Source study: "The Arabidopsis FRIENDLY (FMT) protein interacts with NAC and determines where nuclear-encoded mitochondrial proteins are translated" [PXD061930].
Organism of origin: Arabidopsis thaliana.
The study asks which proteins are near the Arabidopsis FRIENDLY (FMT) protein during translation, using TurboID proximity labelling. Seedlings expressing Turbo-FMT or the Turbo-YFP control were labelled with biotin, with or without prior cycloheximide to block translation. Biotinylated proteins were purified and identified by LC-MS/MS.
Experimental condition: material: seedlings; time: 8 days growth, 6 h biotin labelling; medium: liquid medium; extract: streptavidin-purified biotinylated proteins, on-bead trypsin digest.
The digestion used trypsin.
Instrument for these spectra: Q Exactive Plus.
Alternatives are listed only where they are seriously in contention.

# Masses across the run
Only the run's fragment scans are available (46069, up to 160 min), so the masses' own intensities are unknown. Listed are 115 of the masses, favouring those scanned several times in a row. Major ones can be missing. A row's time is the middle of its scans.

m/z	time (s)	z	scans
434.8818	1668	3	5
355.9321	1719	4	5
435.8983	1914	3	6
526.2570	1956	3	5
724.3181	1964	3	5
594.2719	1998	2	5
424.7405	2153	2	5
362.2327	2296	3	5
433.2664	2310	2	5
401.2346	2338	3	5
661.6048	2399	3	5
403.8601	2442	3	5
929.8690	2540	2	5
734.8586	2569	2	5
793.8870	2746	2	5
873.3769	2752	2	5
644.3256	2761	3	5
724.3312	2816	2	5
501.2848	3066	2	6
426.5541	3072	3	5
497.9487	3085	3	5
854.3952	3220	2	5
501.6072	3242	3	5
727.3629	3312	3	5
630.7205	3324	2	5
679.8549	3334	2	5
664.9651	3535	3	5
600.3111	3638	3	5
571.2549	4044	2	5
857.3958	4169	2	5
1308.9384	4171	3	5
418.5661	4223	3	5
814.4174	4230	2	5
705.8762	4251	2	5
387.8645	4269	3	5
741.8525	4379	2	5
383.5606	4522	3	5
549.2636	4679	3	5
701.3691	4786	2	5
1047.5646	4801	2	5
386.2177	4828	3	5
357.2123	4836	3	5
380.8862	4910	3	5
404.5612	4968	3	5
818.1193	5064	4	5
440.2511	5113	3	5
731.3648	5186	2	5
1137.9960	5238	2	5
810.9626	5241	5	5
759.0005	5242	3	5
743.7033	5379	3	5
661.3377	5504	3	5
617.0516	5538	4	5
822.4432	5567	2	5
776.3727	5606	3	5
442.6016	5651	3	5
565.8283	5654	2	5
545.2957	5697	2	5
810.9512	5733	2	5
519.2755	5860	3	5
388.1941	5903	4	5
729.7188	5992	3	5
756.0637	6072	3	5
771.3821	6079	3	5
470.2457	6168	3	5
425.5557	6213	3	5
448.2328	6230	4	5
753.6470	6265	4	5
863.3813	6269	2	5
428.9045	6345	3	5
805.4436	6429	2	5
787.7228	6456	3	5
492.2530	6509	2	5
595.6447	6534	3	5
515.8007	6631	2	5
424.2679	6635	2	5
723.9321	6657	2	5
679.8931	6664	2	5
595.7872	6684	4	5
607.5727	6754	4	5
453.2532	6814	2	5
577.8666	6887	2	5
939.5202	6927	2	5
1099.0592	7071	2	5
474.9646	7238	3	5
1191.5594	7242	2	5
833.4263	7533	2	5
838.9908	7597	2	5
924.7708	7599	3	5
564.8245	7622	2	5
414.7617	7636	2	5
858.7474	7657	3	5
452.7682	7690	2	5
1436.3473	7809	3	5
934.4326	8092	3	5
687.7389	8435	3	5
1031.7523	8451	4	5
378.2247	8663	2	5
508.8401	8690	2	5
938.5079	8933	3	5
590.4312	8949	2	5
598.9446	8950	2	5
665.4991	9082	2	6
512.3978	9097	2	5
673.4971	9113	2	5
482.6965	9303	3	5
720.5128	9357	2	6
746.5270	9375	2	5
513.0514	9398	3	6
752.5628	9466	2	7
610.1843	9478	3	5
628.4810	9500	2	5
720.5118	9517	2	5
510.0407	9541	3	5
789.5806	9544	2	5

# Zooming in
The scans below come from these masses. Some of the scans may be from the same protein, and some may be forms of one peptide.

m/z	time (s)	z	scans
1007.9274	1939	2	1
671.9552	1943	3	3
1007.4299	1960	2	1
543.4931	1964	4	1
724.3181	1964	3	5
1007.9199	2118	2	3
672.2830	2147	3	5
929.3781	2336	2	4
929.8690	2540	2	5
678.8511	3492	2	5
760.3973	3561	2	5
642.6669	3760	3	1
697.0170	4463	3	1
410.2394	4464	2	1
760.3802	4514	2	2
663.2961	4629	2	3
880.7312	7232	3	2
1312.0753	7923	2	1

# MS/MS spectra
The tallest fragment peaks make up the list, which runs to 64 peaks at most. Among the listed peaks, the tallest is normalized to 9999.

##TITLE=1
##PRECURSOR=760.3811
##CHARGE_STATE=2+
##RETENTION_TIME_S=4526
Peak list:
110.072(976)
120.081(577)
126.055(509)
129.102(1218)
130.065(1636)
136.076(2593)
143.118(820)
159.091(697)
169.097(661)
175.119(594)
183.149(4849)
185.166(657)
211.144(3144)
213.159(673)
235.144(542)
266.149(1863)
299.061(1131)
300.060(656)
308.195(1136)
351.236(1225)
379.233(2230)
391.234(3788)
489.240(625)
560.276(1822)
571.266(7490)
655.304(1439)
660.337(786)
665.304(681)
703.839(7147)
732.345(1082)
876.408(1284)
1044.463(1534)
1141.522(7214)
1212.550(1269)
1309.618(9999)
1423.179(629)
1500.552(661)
Annotated peaks: 732.345 y6+, 1044.463 y9+ +PQS, 1141.522 y10+ +P, 571.266 y10++, 1212.550 y11+ +A, 1309.618 y12+ +P, 655.304 y12++, 703.839 y13++ +P, 211.144 b2+ +LP, 308.195 b3+ +P, 379.233 b4+ +A, 183.149 a2+, 351.236 a4+, 169.097 internal PA, 266.149 internal PPA, 136.076 imm(Y)
Interpretation: LPPAPPQSGSSYRY [good, 90%]

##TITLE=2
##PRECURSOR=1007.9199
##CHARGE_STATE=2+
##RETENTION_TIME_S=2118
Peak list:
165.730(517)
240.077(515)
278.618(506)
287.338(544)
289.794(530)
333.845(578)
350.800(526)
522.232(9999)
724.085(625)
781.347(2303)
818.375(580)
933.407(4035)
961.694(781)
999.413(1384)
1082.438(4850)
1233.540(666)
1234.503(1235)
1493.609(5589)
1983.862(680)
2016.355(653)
Annotated peaks: 781.347 y9+, 1082.438 y12+ +GED, 1493.609 y16+, 522.232 b4+, 818.375 b7+ +PAQ, 933.407 b8+ +N[Deamidated], 1234.503 b11+ +GED, 999.413 p-NH3++
Interpretation: RYSDPAQN[Deamidated]GEDSSGSGGSSR [tentative, 60%]

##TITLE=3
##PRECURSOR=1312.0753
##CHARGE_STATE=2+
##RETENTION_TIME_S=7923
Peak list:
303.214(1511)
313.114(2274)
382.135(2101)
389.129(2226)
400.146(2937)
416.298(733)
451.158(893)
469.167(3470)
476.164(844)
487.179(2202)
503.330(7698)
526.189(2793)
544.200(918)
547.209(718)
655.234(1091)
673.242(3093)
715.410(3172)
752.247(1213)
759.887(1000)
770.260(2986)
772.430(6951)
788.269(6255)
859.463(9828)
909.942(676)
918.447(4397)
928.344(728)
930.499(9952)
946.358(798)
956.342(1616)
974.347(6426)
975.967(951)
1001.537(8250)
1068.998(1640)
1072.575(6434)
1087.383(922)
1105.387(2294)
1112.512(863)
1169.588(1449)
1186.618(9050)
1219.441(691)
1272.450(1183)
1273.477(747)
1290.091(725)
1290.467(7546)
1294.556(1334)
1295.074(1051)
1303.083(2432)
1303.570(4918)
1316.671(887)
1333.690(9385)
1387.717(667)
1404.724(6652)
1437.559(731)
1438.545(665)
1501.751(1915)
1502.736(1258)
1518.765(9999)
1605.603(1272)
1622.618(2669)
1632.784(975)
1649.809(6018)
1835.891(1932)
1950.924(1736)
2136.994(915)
Annotated peaks: 303.214 y2+ +KR, 416.298 y3+ +L, 503.330 y4+ +S, 715.410 y6+ +PD, 772.430 y7+ +G, 859.463 y8+ +S, 930.499 y9+ +A, 1001.537 y10+ +A, 1072.575 y11+ +A, 1186.618 y12+ +N, 1333.690 y13+ +F, 1404.724 y14+ +A, 1518.765 y15+ +N, 759.887 y15++, 1649.809 y16+ +M, 1835.891 y17+ +W, 918.447 y17++, 1950.924 y18+ +D, 975.967 y18++, 2136.994 y20+ +GE, 1068.998 y20++, 1112.512 y21++ +S, 313.114 b4+, 400.146 b5+ +S, 487.179 b6+ +S, 544.200 b7+ +G, 673.242 b8+ +E, 788.269 b9+ +D, 974.347 b10+ +W, 1105.387 b11+ +M, 1219.441 b12+ +N, 1290.467 b13+ +A, 1622.618 b16+ +FNA, 1169.588 y12-NH3+, 1316.671 y13-NH3+, 1501.751 y15-NH3+, 1632.784 y16-NH3+, 909.942 y17-NH3++, 382.135 b5-H2O+, 469.167 b6-H2O+, 526.189 b7-H2O+, 655.234 b8-H2O+, 770.260 b9-H2O+, 956.342 b10-H2O+, 1087.383 b11-H2O+, 1272.450 b13-H2O+, 1605.603 b16-NH3+, 946.358 a10+, 1303.083 p-H2O++, 1303.570 p-NH3++, 389.129 internal SGED
Interpretation: TN[Ammonia-loss]GGSSGEDWMNAFNAAASGPDSLKR [fair, 70%]

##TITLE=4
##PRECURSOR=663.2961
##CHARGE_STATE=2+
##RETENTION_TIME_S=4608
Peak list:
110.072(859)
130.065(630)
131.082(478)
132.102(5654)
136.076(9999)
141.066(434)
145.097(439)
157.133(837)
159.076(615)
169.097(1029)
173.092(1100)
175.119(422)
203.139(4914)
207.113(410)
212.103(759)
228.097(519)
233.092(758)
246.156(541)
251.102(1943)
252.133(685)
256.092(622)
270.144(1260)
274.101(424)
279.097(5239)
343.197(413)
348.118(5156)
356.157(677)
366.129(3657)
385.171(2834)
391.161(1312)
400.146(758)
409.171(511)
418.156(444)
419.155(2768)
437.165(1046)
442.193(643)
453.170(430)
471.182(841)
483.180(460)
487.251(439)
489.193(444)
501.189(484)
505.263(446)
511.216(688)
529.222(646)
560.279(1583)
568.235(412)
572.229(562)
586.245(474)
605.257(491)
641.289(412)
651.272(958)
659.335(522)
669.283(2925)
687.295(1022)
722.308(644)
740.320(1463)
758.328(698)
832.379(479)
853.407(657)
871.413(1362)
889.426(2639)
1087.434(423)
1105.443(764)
Annotated peaks: none made
Interpretation: no reliable match

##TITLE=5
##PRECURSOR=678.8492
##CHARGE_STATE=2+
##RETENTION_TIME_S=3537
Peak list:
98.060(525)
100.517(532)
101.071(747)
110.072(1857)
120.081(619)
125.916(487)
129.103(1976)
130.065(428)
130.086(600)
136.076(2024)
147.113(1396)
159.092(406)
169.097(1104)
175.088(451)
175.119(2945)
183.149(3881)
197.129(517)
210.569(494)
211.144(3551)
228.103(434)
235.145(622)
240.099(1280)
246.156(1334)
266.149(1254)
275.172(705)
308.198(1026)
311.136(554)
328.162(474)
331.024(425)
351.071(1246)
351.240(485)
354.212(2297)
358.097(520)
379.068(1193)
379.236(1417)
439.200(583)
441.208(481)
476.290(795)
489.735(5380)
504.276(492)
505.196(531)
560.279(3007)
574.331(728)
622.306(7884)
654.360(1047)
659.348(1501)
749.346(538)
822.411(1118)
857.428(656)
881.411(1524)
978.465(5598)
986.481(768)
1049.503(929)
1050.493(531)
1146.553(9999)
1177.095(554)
Against scan 1, the neutral mass is about 163.06 Da lighter. The peaks in common include that scan's b2+, b3+ and b4+. Shifted by that mass, divided by the ion's charge: that scan's y9+ to 881.411 (y8+ here), y10+ to 978.465 (y9+ here), y10++ to 489.735 (y9++ here), y11+ to 1049.503 (y10+ here), y12+ to 1146.553 (y11+ here).
Annotated peaks: 175.119 y1+ +R, 881.411 y8+, 441.208 y8++, 978.465 y9+ +P, 489.735 y9++, 1049.503 y10+ +A, 1146.553 y11+ +P, 622.306 y12++ +P, 211.144 b2+ +LP, 308.198 b3+ +P, 379.236 b4+ +A, 476.290 b5+ +P, 183.149 a2+, 351.240 a4+, 169.097 internal PA, 266.149 internal PPA, 101.071 imm(Q), 136.076 imm(Y)
Interpretation: LPPAPPQSGSSYR [firm, 99%]

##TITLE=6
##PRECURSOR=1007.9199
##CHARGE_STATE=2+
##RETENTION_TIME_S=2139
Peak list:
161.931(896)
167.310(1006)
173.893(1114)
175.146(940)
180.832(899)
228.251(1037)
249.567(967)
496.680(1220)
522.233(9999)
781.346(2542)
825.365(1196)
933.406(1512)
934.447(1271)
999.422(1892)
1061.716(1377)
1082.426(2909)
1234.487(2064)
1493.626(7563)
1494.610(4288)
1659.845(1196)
Annotated peaks: 781.346 y9+, 1082.426 y12+ +GED, 1493.626 y16+, 522.233 b4+, 933.406 b8+, 1234.487 b11+ +GED, 999.422 p-NH3++
Interpretation: RYSDPAQN[Deamidated]GEDSSGSGGSSR [tentative, 60%]

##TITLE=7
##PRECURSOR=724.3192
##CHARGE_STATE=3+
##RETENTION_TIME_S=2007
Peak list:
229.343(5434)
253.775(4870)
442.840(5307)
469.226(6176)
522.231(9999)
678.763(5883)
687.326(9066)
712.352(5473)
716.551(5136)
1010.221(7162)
Annotated peaks: 469.226 y10++, 522.231 b4+
Interpretation: RYSDPAQN[Deamidated]GEDSSGSGGSSRR [tentative, 40%] / RYSDPAQNGEDSSGSGGSSRR selected as M+1 [speculative, 15%]
Deamidation and a 13C precursor both add about 1 Da.

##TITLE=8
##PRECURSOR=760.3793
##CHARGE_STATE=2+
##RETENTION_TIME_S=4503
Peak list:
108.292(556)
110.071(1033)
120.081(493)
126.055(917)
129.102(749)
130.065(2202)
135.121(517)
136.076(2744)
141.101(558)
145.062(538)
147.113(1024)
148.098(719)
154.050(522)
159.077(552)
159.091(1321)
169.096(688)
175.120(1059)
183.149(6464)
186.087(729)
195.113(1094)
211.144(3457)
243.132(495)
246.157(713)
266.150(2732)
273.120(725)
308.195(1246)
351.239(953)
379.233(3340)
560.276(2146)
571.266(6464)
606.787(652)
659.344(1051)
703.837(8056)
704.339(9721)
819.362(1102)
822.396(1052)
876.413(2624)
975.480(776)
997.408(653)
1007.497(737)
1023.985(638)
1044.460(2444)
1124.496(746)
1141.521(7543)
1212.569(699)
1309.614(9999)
The same precursor as scan 1 and at about the same time. Recurring here: scan 1's b2+, b3+, b4+, y10+, y10++, y11+, y12+ and y13++.
Annotated peaks: 819.362 y7+, 1141.521 y10+ +PPQ, 571.266 y10++, 1212.569 y11+ +A, 606.787 y11++, 1309.614 y12+ +P, 703.837 y13++ +P, 211.144 b2+ +LP, 308.195 b3+ +P, 379.233 b4+ +A, 1124.496 y10-NH3+, 183.149 a2+, 351.239 a4+, 141.101 internal PA-CO, 145.062 internal SG, 169.096 internal PA, 195.113 internal PP, 266.150 internal PPA, 273.120 internal QSG, 136.076 imm(Y), 704.339 y13++ M+1
Interpretation: LPPAPPQSGSSYRY [good, 90%]

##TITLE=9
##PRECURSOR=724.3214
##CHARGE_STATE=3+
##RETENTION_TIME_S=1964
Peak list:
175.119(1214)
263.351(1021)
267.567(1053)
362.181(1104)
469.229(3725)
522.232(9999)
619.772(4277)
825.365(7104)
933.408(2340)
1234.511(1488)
Annotated peaks: 175.119 y1+ +R, 469.229 y10++, 619.772 y13++ +GED, 825.365 y17++, 522.232 b4+, 933.408 b8+, 1234.511 b11+ +GED
Interpretation: RYSDPAQN[Deamidated]GEDSSGSGGSSRR [tentative, 60%]

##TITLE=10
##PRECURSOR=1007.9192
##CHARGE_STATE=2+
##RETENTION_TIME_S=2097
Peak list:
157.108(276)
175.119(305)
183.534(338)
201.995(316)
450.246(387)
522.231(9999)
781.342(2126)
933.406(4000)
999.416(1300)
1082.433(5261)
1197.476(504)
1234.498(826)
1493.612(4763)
Annotated peaks: 175.119 y1+ +R, 781.342 y9+, 1082.433 y12+ +GED, 1493.612 y16+, 522.231 b4+, 933.406 b8+, 1234.498 b11+ +GED, 157.108 y1-H2O+, 999.416 p-NH3++
Interpretation: RYSDPAQN[Deamidated]GEDSSGSGGSSR [good, 90%]

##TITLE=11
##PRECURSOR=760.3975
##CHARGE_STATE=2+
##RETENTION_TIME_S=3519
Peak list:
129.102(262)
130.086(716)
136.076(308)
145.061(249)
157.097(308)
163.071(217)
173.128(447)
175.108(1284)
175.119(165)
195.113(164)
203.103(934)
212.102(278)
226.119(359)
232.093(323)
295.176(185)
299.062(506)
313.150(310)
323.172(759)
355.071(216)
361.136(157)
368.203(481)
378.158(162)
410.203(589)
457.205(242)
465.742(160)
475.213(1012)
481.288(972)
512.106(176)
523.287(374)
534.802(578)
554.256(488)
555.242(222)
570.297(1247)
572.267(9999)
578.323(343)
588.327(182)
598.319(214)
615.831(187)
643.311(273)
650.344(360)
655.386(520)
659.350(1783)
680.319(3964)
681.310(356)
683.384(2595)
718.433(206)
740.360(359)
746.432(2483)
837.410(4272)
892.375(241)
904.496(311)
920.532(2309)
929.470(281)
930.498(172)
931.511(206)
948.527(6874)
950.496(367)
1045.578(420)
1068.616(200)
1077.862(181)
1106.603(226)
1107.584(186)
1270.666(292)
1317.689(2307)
Annotated peaks: 163.071 y2+ +GS, 378.158 y4+ +QS, 475.213 y5+ +P, 572.267 y6+ +P, 643.311 y7+ +A, 740.360 y8+ +P, 837.410 y9+ +P, 950.496 y10+ +L, 1106.603 y11+ +R, 1317.689 y13+ +PN, 659.350 y13++, 203.103 b2+ +TT, 570.297 b5+ +PNR, 683.384 b6+ +L, 948.527 b9+ +PPA, 1045.578 b10+ +P, 523.287 b10++, 145.061 y2-H2O+, 232.093 y3-H2O+, 361.136 y4-NH3+, 457.205 y5-H2O+, 554.256 y6-H2O+, 555.242 y6-NH3+, 650.344 y13-H2O++, 931.511 b9-NH3+, 175.108 a2+, 655.386 a6+, 920.532 a9+, 195.113 internal PP, 212.102 internal PN, 226.119 internal PQ, 313.150 internal TPN, 323.172 internal PPQ, 368.203 internal PNR, 410.203 internal PPQS, 481.288 internal PNRL
Interpretation: TTPNRLPPAPPQSGS [firm, 99%]

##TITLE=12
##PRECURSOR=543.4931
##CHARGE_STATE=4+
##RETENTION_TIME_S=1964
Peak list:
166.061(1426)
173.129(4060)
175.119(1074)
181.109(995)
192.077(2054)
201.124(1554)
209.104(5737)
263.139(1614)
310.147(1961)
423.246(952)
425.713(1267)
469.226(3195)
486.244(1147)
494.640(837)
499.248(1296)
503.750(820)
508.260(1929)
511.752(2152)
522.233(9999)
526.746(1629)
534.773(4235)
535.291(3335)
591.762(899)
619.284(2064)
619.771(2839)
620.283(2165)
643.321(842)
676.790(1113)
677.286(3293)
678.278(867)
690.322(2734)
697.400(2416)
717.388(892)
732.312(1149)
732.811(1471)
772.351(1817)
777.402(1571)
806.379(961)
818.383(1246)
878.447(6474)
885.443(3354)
Annotated peaks: 175.119 y1+ +R, 425.713 y9++, 469.226 y10++ +S, 526.746 y11++ +D, 619.771 y13++ +GE, 676.790 y14++ +N, 522.233 b4+, 619.284 b5+ +P, 310.147 b5++, 690.322 b6+ +A, 818.383 b7+ +Q, 732.811 b14++, 732.312 y15-NH3++, 620.283 b5+ M+1, 677.286 y14++ M+1
Interpretation: RYSDPAQNGEDSSGSGGSSRR selected as M+1 [good, 90%] / RYSDPAQN[Deamidated]GEDSSGSGGSSRR [speculative, 5%]
Deamidation and a 13C precursor both add about 1 Da.

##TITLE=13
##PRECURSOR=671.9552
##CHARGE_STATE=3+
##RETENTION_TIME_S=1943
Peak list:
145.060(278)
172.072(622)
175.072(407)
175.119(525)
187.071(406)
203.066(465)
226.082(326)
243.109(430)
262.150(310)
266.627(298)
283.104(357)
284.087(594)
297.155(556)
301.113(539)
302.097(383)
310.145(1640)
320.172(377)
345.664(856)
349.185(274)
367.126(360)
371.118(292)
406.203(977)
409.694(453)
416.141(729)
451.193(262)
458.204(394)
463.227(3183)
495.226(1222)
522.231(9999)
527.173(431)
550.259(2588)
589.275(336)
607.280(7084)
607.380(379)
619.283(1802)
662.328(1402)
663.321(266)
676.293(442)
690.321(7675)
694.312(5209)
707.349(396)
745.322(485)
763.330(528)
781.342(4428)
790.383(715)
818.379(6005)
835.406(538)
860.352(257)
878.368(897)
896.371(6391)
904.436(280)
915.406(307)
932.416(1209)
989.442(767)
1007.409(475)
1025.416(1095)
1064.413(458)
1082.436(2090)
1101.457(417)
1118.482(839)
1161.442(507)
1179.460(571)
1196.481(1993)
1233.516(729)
Against scan 10, this peptide measures about 0.98 Da lighter. The peaks in common include that scan's b4+, y1+, y9+ and y12+. Shifted by that mass: that scan's b8+ to 932.416, b11+ to 1233.516.
Annotated peaks: 175.119 y1+ +R, 262.150 y2+ +S, 349.185 y3+ +S, 406.203 y4+ +G, 463.227 y5+ +G, 550.259 y6+ +S, 607.280 y7+ +G, 694.312 y8+ +S, 781.342 y9+ +S, 896.371 y10+ +D, 1025.416 y11+ +E, 1082.436 y12+ +G, 1196.481 y13+ +N, 320.172 b2+ +RY, 522.231 b4+ +SD, 619.283 b5+ +P, 310.145 b5++, 690.321 b6+ +A, 345.664 b6++, 818.379 b7+ +Q, 409.694 b7++, 932.416 b8+ +N, 989.442 b9+ +G, 495.226 b9++, 1118.482 b10+ +E, 1233.516 b11+ +D, 266.627 y6-H2O++, 589.275 y7-H2O+, 763.330 y9-H2O+, 878.368 y10-H2O+, 1007.409 y11-H2O+, 1179.460 y13-NH3+, 458.204 b8-NH3++, 1101.457 b10-NH3+, 662.328 a6+, 790.383 a7+, 145.060 internal SG, 172.072 internal NG, 175.072 internal SS, 187.071 internal GE, 203.066 internal SD, 243.109 internal QN, 283.104 internal NGE-H2O, 284.087 internal GED-H2O, 297.155 internal PAQ, 301.113 internal NGE, 302.097 internal GED, 416.141 internal NGED
Interpretation: RYSDPAQNGEDSSGSGGSSR [firm, 99%]

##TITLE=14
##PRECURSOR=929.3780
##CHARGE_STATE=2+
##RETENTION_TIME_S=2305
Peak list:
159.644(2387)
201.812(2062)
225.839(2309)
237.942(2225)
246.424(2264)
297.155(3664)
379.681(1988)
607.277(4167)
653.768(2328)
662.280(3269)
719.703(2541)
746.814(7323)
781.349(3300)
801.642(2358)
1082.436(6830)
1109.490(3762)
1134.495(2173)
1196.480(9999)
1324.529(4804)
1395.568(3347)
Relative to scan 13, the neutral mass is about 156.10 Da lighter. Shared peaks include that scan's y7+, y9+, y12+ and y13+. Shifted by that mass: scan 13's b7+ to 662.280 (b6+ here).
Annotated peaks: 607.277 y7+, 781.349 y9+ +SS, 1082.436 y12+ +GED, 1196.480 y13+ +N, 1324.529 y14+ +Q, 1395.568 y15+ +A, 746.814 y16++ +P, 662.280 b6+, 653.768 y14-H2O++, 297.155 internal PAQ
Interpretation: YSDPAQNGEDSSGSGGSSR [good, 90%]

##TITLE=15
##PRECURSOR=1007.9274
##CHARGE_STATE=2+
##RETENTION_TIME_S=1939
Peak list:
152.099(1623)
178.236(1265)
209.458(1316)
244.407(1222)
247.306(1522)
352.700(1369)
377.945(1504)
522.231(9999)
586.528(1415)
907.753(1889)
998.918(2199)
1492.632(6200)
Annotated peaks: 1492.632 y16+, 522.231 b4+, 998.918 p-NH3++
Interpretation: RYSDPAQNGEDSSGSGGSSR selected as M+1 [tentative, 60%]

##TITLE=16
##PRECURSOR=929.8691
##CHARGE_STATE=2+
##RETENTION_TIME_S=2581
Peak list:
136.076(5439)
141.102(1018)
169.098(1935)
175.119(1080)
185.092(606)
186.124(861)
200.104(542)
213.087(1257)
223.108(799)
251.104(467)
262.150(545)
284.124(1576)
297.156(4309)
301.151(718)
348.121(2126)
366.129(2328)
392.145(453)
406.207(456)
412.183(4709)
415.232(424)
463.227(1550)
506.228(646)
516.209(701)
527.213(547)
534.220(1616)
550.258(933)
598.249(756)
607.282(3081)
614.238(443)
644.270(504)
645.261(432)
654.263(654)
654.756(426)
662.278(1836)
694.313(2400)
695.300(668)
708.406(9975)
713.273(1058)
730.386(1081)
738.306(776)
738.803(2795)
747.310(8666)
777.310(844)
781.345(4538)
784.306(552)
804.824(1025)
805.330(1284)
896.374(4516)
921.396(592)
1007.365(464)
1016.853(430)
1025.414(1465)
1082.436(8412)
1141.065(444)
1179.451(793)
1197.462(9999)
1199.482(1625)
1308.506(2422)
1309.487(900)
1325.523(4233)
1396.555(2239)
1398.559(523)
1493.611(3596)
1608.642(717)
Relative to scan 14, this peptide measures about 0.98 Da heavier. The peaks in common include scan 14's b6+, y7+, y9+ and y12+. Shifted by that mass, divided by the ion's charge: scan 14's y13+ to 1197.462, y14+ to 1325.523, y15+ to 1396.555, y16++ to 747.310.
Annotated peaks: 175.119 y1+ +R, 262.150 y2+ +S, 406.207 y4+ +GS, 463.227 y5+ +G, 550.258 y6+ +S, 607.282 y7+ +G, 694.313 y8+ +S, 781.345 y9+ +S, 896.374 y10+ +D, 1025.414 y11+ +E, 1082.436 y12+ +G, 1197.462 y13+ +N[Deamidated], 1325.523 y14+ +Q, 1396.555 y15+ +A, 1493.611 y16+ +P, 747.310 y16++, 1608.642 y17+ +D, 804.824 y17++, 251.104 b2+ +YS, 366.129 b3+ +D, 534.220 b5+ +PA, 662.278 b6+ +Q, 777.310 b7+ +N[Deamidated], 1309.487 b13+, 1179.451 y13-H2O+, 1308.506 y14-NH3+, 654.263 y14-H2O++, 654.756 y14-NH3++, 738.306 y16-H2O++, 738.803 y16-NH3++, 348.121 b3-H2O+, 516.209 b5-H2O+, 644.270 b6-H2O+, 223.108 a2+, 506.228 a5+, 141.102 internal PA-CO, 169.098 internal PA, 185.092 internal DP-CO, 200.104 internal AQ, 213.087 internal DP, 284.124 internal DPA, 297.156 internal PAQ, 412.183 internal DPAQ, 598.249 internal PAQN[Deamidated]GE, 136.076 imm(Y), 805.330 y17++ M+1
Interpretation: YSDPAQN[Deamidated]GEDSSGSGGSSR [firm, 99%]

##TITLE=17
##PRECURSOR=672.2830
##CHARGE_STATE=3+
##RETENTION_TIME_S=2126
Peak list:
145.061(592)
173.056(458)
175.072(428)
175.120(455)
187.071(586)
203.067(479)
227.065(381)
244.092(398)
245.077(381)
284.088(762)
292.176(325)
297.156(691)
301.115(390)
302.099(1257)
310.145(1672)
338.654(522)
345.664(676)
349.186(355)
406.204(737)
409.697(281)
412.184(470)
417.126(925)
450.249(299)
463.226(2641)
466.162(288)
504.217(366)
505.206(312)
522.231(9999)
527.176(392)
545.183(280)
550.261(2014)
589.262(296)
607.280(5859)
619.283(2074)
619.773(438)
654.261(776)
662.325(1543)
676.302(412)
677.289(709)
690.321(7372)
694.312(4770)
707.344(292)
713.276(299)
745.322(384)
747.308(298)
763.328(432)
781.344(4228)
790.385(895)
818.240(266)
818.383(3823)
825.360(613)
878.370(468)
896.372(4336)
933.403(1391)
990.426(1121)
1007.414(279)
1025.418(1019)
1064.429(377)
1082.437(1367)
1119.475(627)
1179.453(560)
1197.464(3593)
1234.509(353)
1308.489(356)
Same neutral mass as scan 10, in a different charge state and at about the same time. Shared peaks include scan 10's b4+, b8+, b11+, y1+, y9+ and y12+.
Annotated peaks: 175.120 y1+ +R, 349.186 y3+ +SS, 406.204 y4+ +G, 463.226 y5+ +G, 550.261 y6+ +S, 607.280 y7+ +G, 694.312 y8+ +S, 781.344 y9+ +S, 896.372 y10+ +D, 1025.418 y11+ +E, 1082.437 y12+ +G, 1197.464 y13+ +N[Deamidated], 747.308 y16++ +PAQ, 522.231 b4+, 619.283 b5+ +P, 310.145 b5++, 690.321 b6+ +A, 345.664 b6++, 818.383 b7+ +Q, 409.697 b7++, 933.403 b8+ +N[Deamidated], 990.426 b9+ +G, 1119.475 b10+ +E, 1234.509 b11+ +D, 589.262 y7-H2O+, 676.302 y8-H2O+, 677.289 y8-NH3+, 338.654 y8-H2O++, 763.328 y9-H2O+, 878.370 y10-H2O+, 1007.414 y11-H2O+, 1064.429 y12-H2O+, 1179.453 y13-H2O+, 1308.489 y14-NH3+, 654.261 y14-H2O++, 504.217 b4-H2O+, 505.206 b4-NH3+, 292.176 a2+, 662.325 a6+, 790.385 a7+, 145.061 internal SG, 173.056 internal N[Deamidated]G, 175.072 internal SS, 187.071 internal GE, 203.067 internal SD, 227.065 internal ED-H2O, 244.092 internal QN[Deamidated], 245.077 internal ED, 284.088 internal N[Deamidated]GE-H2O, 297.156 internal PAQ, 301.115 internal QN[Deamidated]G, 302.099 internal N[Deamidated]GE, 412.184 internal DPAQ, 417.126 internal N[Deamidated]GED
Interpretation: RYSDPAQN[Deamidated]GEDSSGSGGSSR [firm, 99%]

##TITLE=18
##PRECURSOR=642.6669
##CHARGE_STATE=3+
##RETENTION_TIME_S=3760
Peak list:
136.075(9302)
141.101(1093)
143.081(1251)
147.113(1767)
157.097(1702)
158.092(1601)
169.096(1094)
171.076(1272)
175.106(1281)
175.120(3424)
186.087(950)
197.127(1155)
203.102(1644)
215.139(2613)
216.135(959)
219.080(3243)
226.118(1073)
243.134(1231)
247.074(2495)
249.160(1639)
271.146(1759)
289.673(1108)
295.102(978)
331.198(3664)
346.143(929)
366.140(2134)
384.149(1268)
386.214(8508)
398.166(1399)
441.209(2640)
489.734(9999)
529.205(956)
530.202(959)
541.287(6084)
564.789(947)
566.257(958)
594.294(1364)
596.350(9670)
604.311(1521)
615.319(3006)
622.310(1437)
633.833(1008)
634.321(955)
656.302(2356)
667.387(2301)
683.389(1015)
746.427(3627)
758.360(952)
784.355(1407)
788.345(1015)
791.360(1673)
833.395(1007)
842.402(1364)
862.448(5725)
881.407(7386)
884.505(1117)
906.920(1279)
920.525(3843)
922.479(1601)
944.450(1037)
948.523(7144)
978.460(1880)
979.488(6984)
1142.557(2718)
Compared with scan 11, this peptide measures about 406.20 Da heavier. The peaks in common include that scan's b2+, b6+ and b9+. Shifted by that mass, divided by the ion's charge: scan 11's y4+ to 784.355 (y7+ here), y5+ to 881.407 (y8+ here), y6+ to 978.460 (y9+ here), y13++ to 862.448 (y16++ here).
Annotated peaks: 175.120 y1+ +R, 656.302 y6+, 784.355 y7+ +Q, 881.407 y8+ +P, 441.209 y8++, 978.460 y9+ +P, 489.734 y9++, 622.310 y12++ +PPA, 862.448 y16++, 203.102 b2+ +TT, 683.389 b6+, 948.523 b9+ +PPA, 158.092 y1-NH3+, 175.106 a2+, 920.525 a9+, 136.075 imm(Y)
Interpretation: TTPNRLPPAPPQSGSSYR [good, 90%]

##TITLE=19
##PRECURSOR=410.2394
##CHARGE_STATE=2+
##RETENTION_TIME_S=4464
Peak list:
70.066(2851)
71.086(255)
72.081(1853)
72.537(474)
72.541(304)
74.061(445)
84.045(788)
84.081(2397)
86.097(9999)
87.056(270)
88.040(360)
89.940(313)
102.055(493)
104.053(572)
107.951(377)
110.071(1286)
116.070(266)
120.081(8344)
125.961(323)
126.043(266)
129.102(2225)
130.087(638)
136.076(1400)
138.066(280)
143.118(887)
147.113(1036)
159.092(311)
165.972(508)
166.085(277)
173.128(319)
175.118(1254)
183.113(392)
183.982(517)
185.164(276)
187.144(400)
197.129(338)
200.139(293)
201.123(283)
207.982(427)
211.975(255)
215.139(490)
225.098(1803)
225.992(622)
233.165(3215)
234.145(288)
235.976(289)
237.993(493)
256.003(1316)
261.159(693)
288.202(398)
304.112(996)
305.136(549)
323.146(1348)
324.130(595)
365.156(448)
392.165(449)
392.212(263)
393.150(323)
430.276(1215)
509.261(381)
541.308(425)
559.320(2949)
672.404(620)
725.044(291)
Annotated peaks: 175.118 y1+ +R, 288.202 y2+ +L, 430.276 y4+ +AA, 559.320 y5+ +E, 672.404 y6+ +L, 261.159 b2+ +FL, 541.308 y5-H2O+, 233.165 a2+, 84.045 imm(E-H2O), 86.097 imm(L/I), 102.055 imm(E), 120.081 imm(F)
Interpretation: FLEAALR [good, 90%] / FLEAAIR [speculative, 5%]
The sequence fits with Ile and with Leu.

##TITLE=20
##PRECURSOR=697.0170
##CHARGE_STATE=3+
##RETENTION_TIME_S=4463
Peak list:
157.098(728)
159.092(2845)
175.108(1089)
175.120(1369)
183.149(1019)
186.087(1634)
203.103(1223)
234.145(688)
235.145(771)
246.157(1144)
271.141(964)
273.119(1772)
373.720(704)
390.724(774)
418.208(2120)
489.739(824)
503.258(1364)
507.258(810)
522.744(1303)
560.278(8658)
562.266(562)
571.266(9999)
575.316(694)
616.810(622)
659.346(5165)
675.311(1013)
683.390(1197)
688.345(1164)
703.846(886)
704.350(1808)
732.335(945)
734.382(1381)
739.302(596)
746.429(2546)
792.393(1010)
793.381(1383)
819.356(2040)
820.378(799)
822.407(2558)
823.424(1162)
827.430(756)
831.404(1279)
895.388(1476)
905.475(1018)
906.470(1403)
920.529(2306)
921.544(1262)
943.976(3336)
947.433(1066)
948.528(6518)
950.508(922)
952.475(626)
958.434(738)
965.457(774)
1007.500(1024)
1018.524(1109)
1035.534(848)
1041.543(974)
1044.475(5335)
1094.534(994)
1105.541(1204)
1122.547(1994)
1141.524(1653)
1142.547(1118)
Relative to scan 18, this peptide measures about 163.05 Da heavier. The peaks in common include scan 18's b2+, b6+ and b9+. Moved by the same mass, divided by the ion's charge: scan 18's y6+ to 819.356 (y7+ here), y8+ to 1044.475 (y9+ here), y8++ to 522.744 (y9++ here), y9+ to 1141.524 (y10+ here), y9++ to 571.266 (y10++ here).
Annotated peaks: 675.311 y5+, 732.335 y6+ +G, 819.356 y7+ +S, 947.433 y8+ +Q, 1044.475 y9+ +P, 522.744 y9++, 1141.524 y10+ +P, 571.266 y10++, 703.846 y13++ +PPA, 943.976 y17++, 203.103 b2+ +TT, 683.390 b6+, 390.724 b7++ +P, 948.528 b9+ +PA, 562.266 y10-H2O++, 175.108 a2+, 920.529 a9+, 273.119 internal QSG
Interpretation: TTPNRLPPAPPQSGSSYRY [firm, 99%]

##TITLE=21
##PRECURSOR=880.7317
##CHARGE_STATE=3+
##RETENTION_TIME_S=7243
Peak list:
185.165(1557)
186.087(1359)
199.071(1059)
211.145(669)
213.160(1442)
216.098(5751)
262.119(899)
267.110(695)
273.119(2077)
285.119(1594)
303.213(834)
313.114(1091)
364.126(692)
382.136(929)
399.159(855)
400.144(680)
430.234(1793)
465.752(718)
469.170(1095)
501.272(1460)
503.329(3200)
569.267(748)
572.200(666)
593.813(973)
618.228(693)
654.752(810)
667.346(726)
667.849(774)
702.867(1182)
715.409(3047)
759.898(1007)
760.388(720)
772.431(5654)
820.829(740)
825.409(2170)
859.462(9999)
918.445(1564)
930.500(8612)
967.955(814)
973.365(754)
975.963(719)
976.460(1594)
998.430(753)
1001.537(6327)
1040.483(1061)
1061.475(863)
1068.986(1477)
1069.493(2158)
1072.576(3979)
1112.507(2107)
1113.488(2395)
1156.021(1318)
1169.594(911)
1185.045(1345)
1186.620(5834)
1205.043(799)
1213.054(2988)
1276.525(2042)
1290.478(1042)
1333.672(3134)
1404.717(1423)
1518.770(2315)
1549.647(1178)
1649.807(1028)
Annotated peaks: 303.213 y2+ +KR, 503.329 y4+ +SL, 715.409 y6+ +PD, 772.431 y7+ +G, 859.462 y8+ +S, 430.234 y8++, 930.500 y9+ +A, 465.752 y9++, 1001.537 y10+ +A, 501.272 y10++, 1072.576 y11+ +A, 1186.620 y12+ +N, 593.813 y12++, 1333.672 y13+ +F, 667.346 y13++, 1404.717 y14+ +A, 702.867 y14++, 1518.770 y15+ +N, 1649.807 y16+ +M, 825.409 y16++, 918.445 y17++ +W, 975.963 y18++ +D, 1040.483 y19++ +E, 1068.986 y20++ +G, 1112.507 y21++ +S, 1156.021 y22++ +S, 1213.054 y24++ +GG, 216.098 b2+ +TN, 273.119 b3+ +G, 1169.594 y12-NH3+, 199.071 b2-NH3+, 313.114 b4-NH3+, 399.159 b5-H2O+, 400.144 b5-NH3+, 973.365 b10-H2O+, 1290.478 b13-NH3+, 186.087 internal NA, 262.119 internal FN, 667.849 y13++ M+1, 976.460 y18++ M+1, 1069.493 y20++ M+1
Interpretation: TNGGSSGEDWMNAFNAAASGPDSLKR [firm, 99%]

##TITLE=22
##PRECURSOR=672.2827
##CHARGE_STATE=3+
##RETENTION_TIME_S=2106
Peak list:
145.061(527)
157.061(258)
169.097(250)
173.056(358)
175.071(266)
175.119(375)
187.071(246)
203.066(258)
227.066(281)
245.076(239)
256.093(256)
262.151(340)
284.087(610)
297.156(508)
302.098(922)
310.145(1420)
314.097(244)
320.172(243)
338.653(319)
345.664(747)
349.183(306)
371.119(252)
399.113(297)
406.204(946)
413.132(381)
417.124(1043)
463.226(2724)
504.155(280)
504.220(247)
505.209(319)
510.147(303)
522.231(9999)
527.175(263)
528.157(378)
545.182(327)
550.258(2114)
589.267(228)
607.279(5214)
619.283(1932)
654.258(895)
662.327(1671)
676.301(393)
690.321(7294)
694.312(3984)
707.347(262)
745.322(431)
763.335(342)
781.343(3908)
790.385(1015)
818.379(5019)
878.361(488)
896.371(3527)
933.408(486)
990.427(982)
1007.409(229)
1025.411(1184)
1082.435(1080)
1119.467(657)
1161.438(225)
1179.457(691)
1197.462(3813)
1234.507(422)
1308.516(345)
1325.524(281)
The same precursor as scan 17 and at about the same time. The peaks in common include that scan's y6+, y7+, y8+, y9+, y10+, y11+, y12+ and y13+.
Annotated peaks: 175.119 y1+ +R, 262.151 y2+ +S, 349.183 y3+ +S, 406.204 y4+ +G, 463.226 y5+ +G, 550.258 y6+ +S, 607.279 y7+ +G, 694.312 y8+ +S, 781.343 y9+ +S, 896.371 y10+ +D, 1025.411 y11+ +E, 1082.435 y12+ +G, 1197.462 y13+ +N[Deamidated], 1325.524 y14+ +Q, 320.172 b2+ +RY, 522.231 b4+ +SD, 619.283 b5+ +P, 310.145 b5++, 690.321 b6+ +A, 345.664 b6++, 818.379 b7+ +Q, 933.408 b8+ +N[Deamidated], 990.427 b9+ +G, 1119.467 b10+ +E, 1234.507 b11+ +D, 589.267 y7-H2O+, 676.301 y8-H2O+, 338.653 y8-H2O++, 763.335 y9-H2O+, 878.361 y10-H2O+, 1007.409 y11-H2O+, 1179.457 y13-H2O+, 654.258 y14-H2O++, 504.220 b4-H2O+, 505.209 b4-NH3+, 662.327 a6+, 790.385 a7+, 145.061 internal SG, 157.061 internal SS-H2O, 169.097 internal PA, 173.056 internal N[Deamidated]G, 175.071 internal SS, 187.071 internal GE, 203.066 internal SD, 227.066 internal ED-H2O, 245.076 internal ED, 284.087 internal N[Deamidated]GE-H2O, 297.156 internal PAQ, 302.098 internal N[Deamidated]GE, 417.124 internal N[Deamidated]GED
Interpretation: RYSDPAQN[Deamidated]GEDSSGSGGSSR [firm, 99%]

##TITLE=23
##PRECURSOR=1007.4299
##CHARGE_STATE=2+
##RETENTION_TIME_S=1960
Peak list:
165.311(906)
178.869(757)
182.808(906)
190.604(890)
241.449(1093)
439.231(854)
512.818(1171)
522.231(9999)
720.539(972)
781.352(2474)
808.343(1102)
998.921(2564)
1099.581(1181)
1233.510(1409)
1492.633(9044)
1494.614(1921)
The same neutral mass as scan 13, in a different charge state and at about the same time. Recurring here: scan 13's b4+, b11+ and y9+.
Annotated peaks: 781.352 y9+, 1492.633 y16+, 522.231 b4+, 1233.510 b11+, 998.921 p-NH3++
Interpretation: RYSDPAQNGEDSSGSGGSSR [tentative, 60%]

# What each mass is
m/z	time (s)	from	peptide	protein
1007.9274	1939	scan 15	RYSDPAQNGEDSSGSGGSSR selected as M+1 (uncertain)	DRP2B, if the peptide is right
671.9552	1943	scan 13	RYSDPAQNGEDSSGSGGSSR	DRP2B
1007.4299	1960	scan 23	RYSDPAQNGEDSSGSGGSSR (uncertain)	DRP2B, if the peptide is right
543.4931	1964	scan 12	RYSDPAQNGEDSSGSGGSSRR selected as M+1	DRP2B
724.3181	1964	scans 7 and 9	RYSDPAQN[Deamidated]GEDSSGSGGSSRR (uncertain)	DRP2B, if the peptide is right
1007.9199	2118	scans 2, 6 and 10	RYSDPAQN[Deamidated]GEDSSGSGGSSR	DRP2B
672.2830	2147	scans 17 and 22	RYSDPAQN[Deamidated]GEDSSGSGGSSR	DRP2B
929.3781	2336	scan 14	YSDPAQNGEDSSGSGGSSR	DRP2B
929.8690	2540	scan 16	YSDPAQN[Deamidated]GEDSSGSGGSSR	DRP2B
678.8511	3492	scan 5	LPPAPPQSGSSYR	DRP2B
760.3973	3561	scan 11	TTPNRLPPAPPQSGS	DRP2B
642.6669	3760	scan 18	TTPNRLPPAPPQSGSSYR	DRP2B
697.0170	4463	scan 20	TTPNRLPPAPPQSGSSYRY	DRP2B
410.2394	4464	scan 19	FLEAALR	CSN4 (or a close relative)
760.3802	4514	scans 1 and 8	LPPAPPQSGSSYRY	DRP2B
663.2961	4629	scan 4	unlabelled	-
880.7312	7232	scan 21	TNGGSSGEDWMNAFNAAASGPDSLKR	DRP2B
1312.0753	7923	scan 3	TN[Ammonia-loss]GGSSGEDWMNAFNAAASGPDSLKR (uncertain)	DRP2B, if the peptide is right

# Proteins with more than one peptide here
- Scans 1, 5, 8, 10, 11, 12, 13, 14, 16, 17, 18, 20, 21 and 22: 9 peptides of Dynamin-2B (DRP2B, Q9LQ55). These scans cover residues 847-872 and 881-920 of its 920 residues. Scans 2, 3, 6, 7, 9, 15 and 23 may belong here too.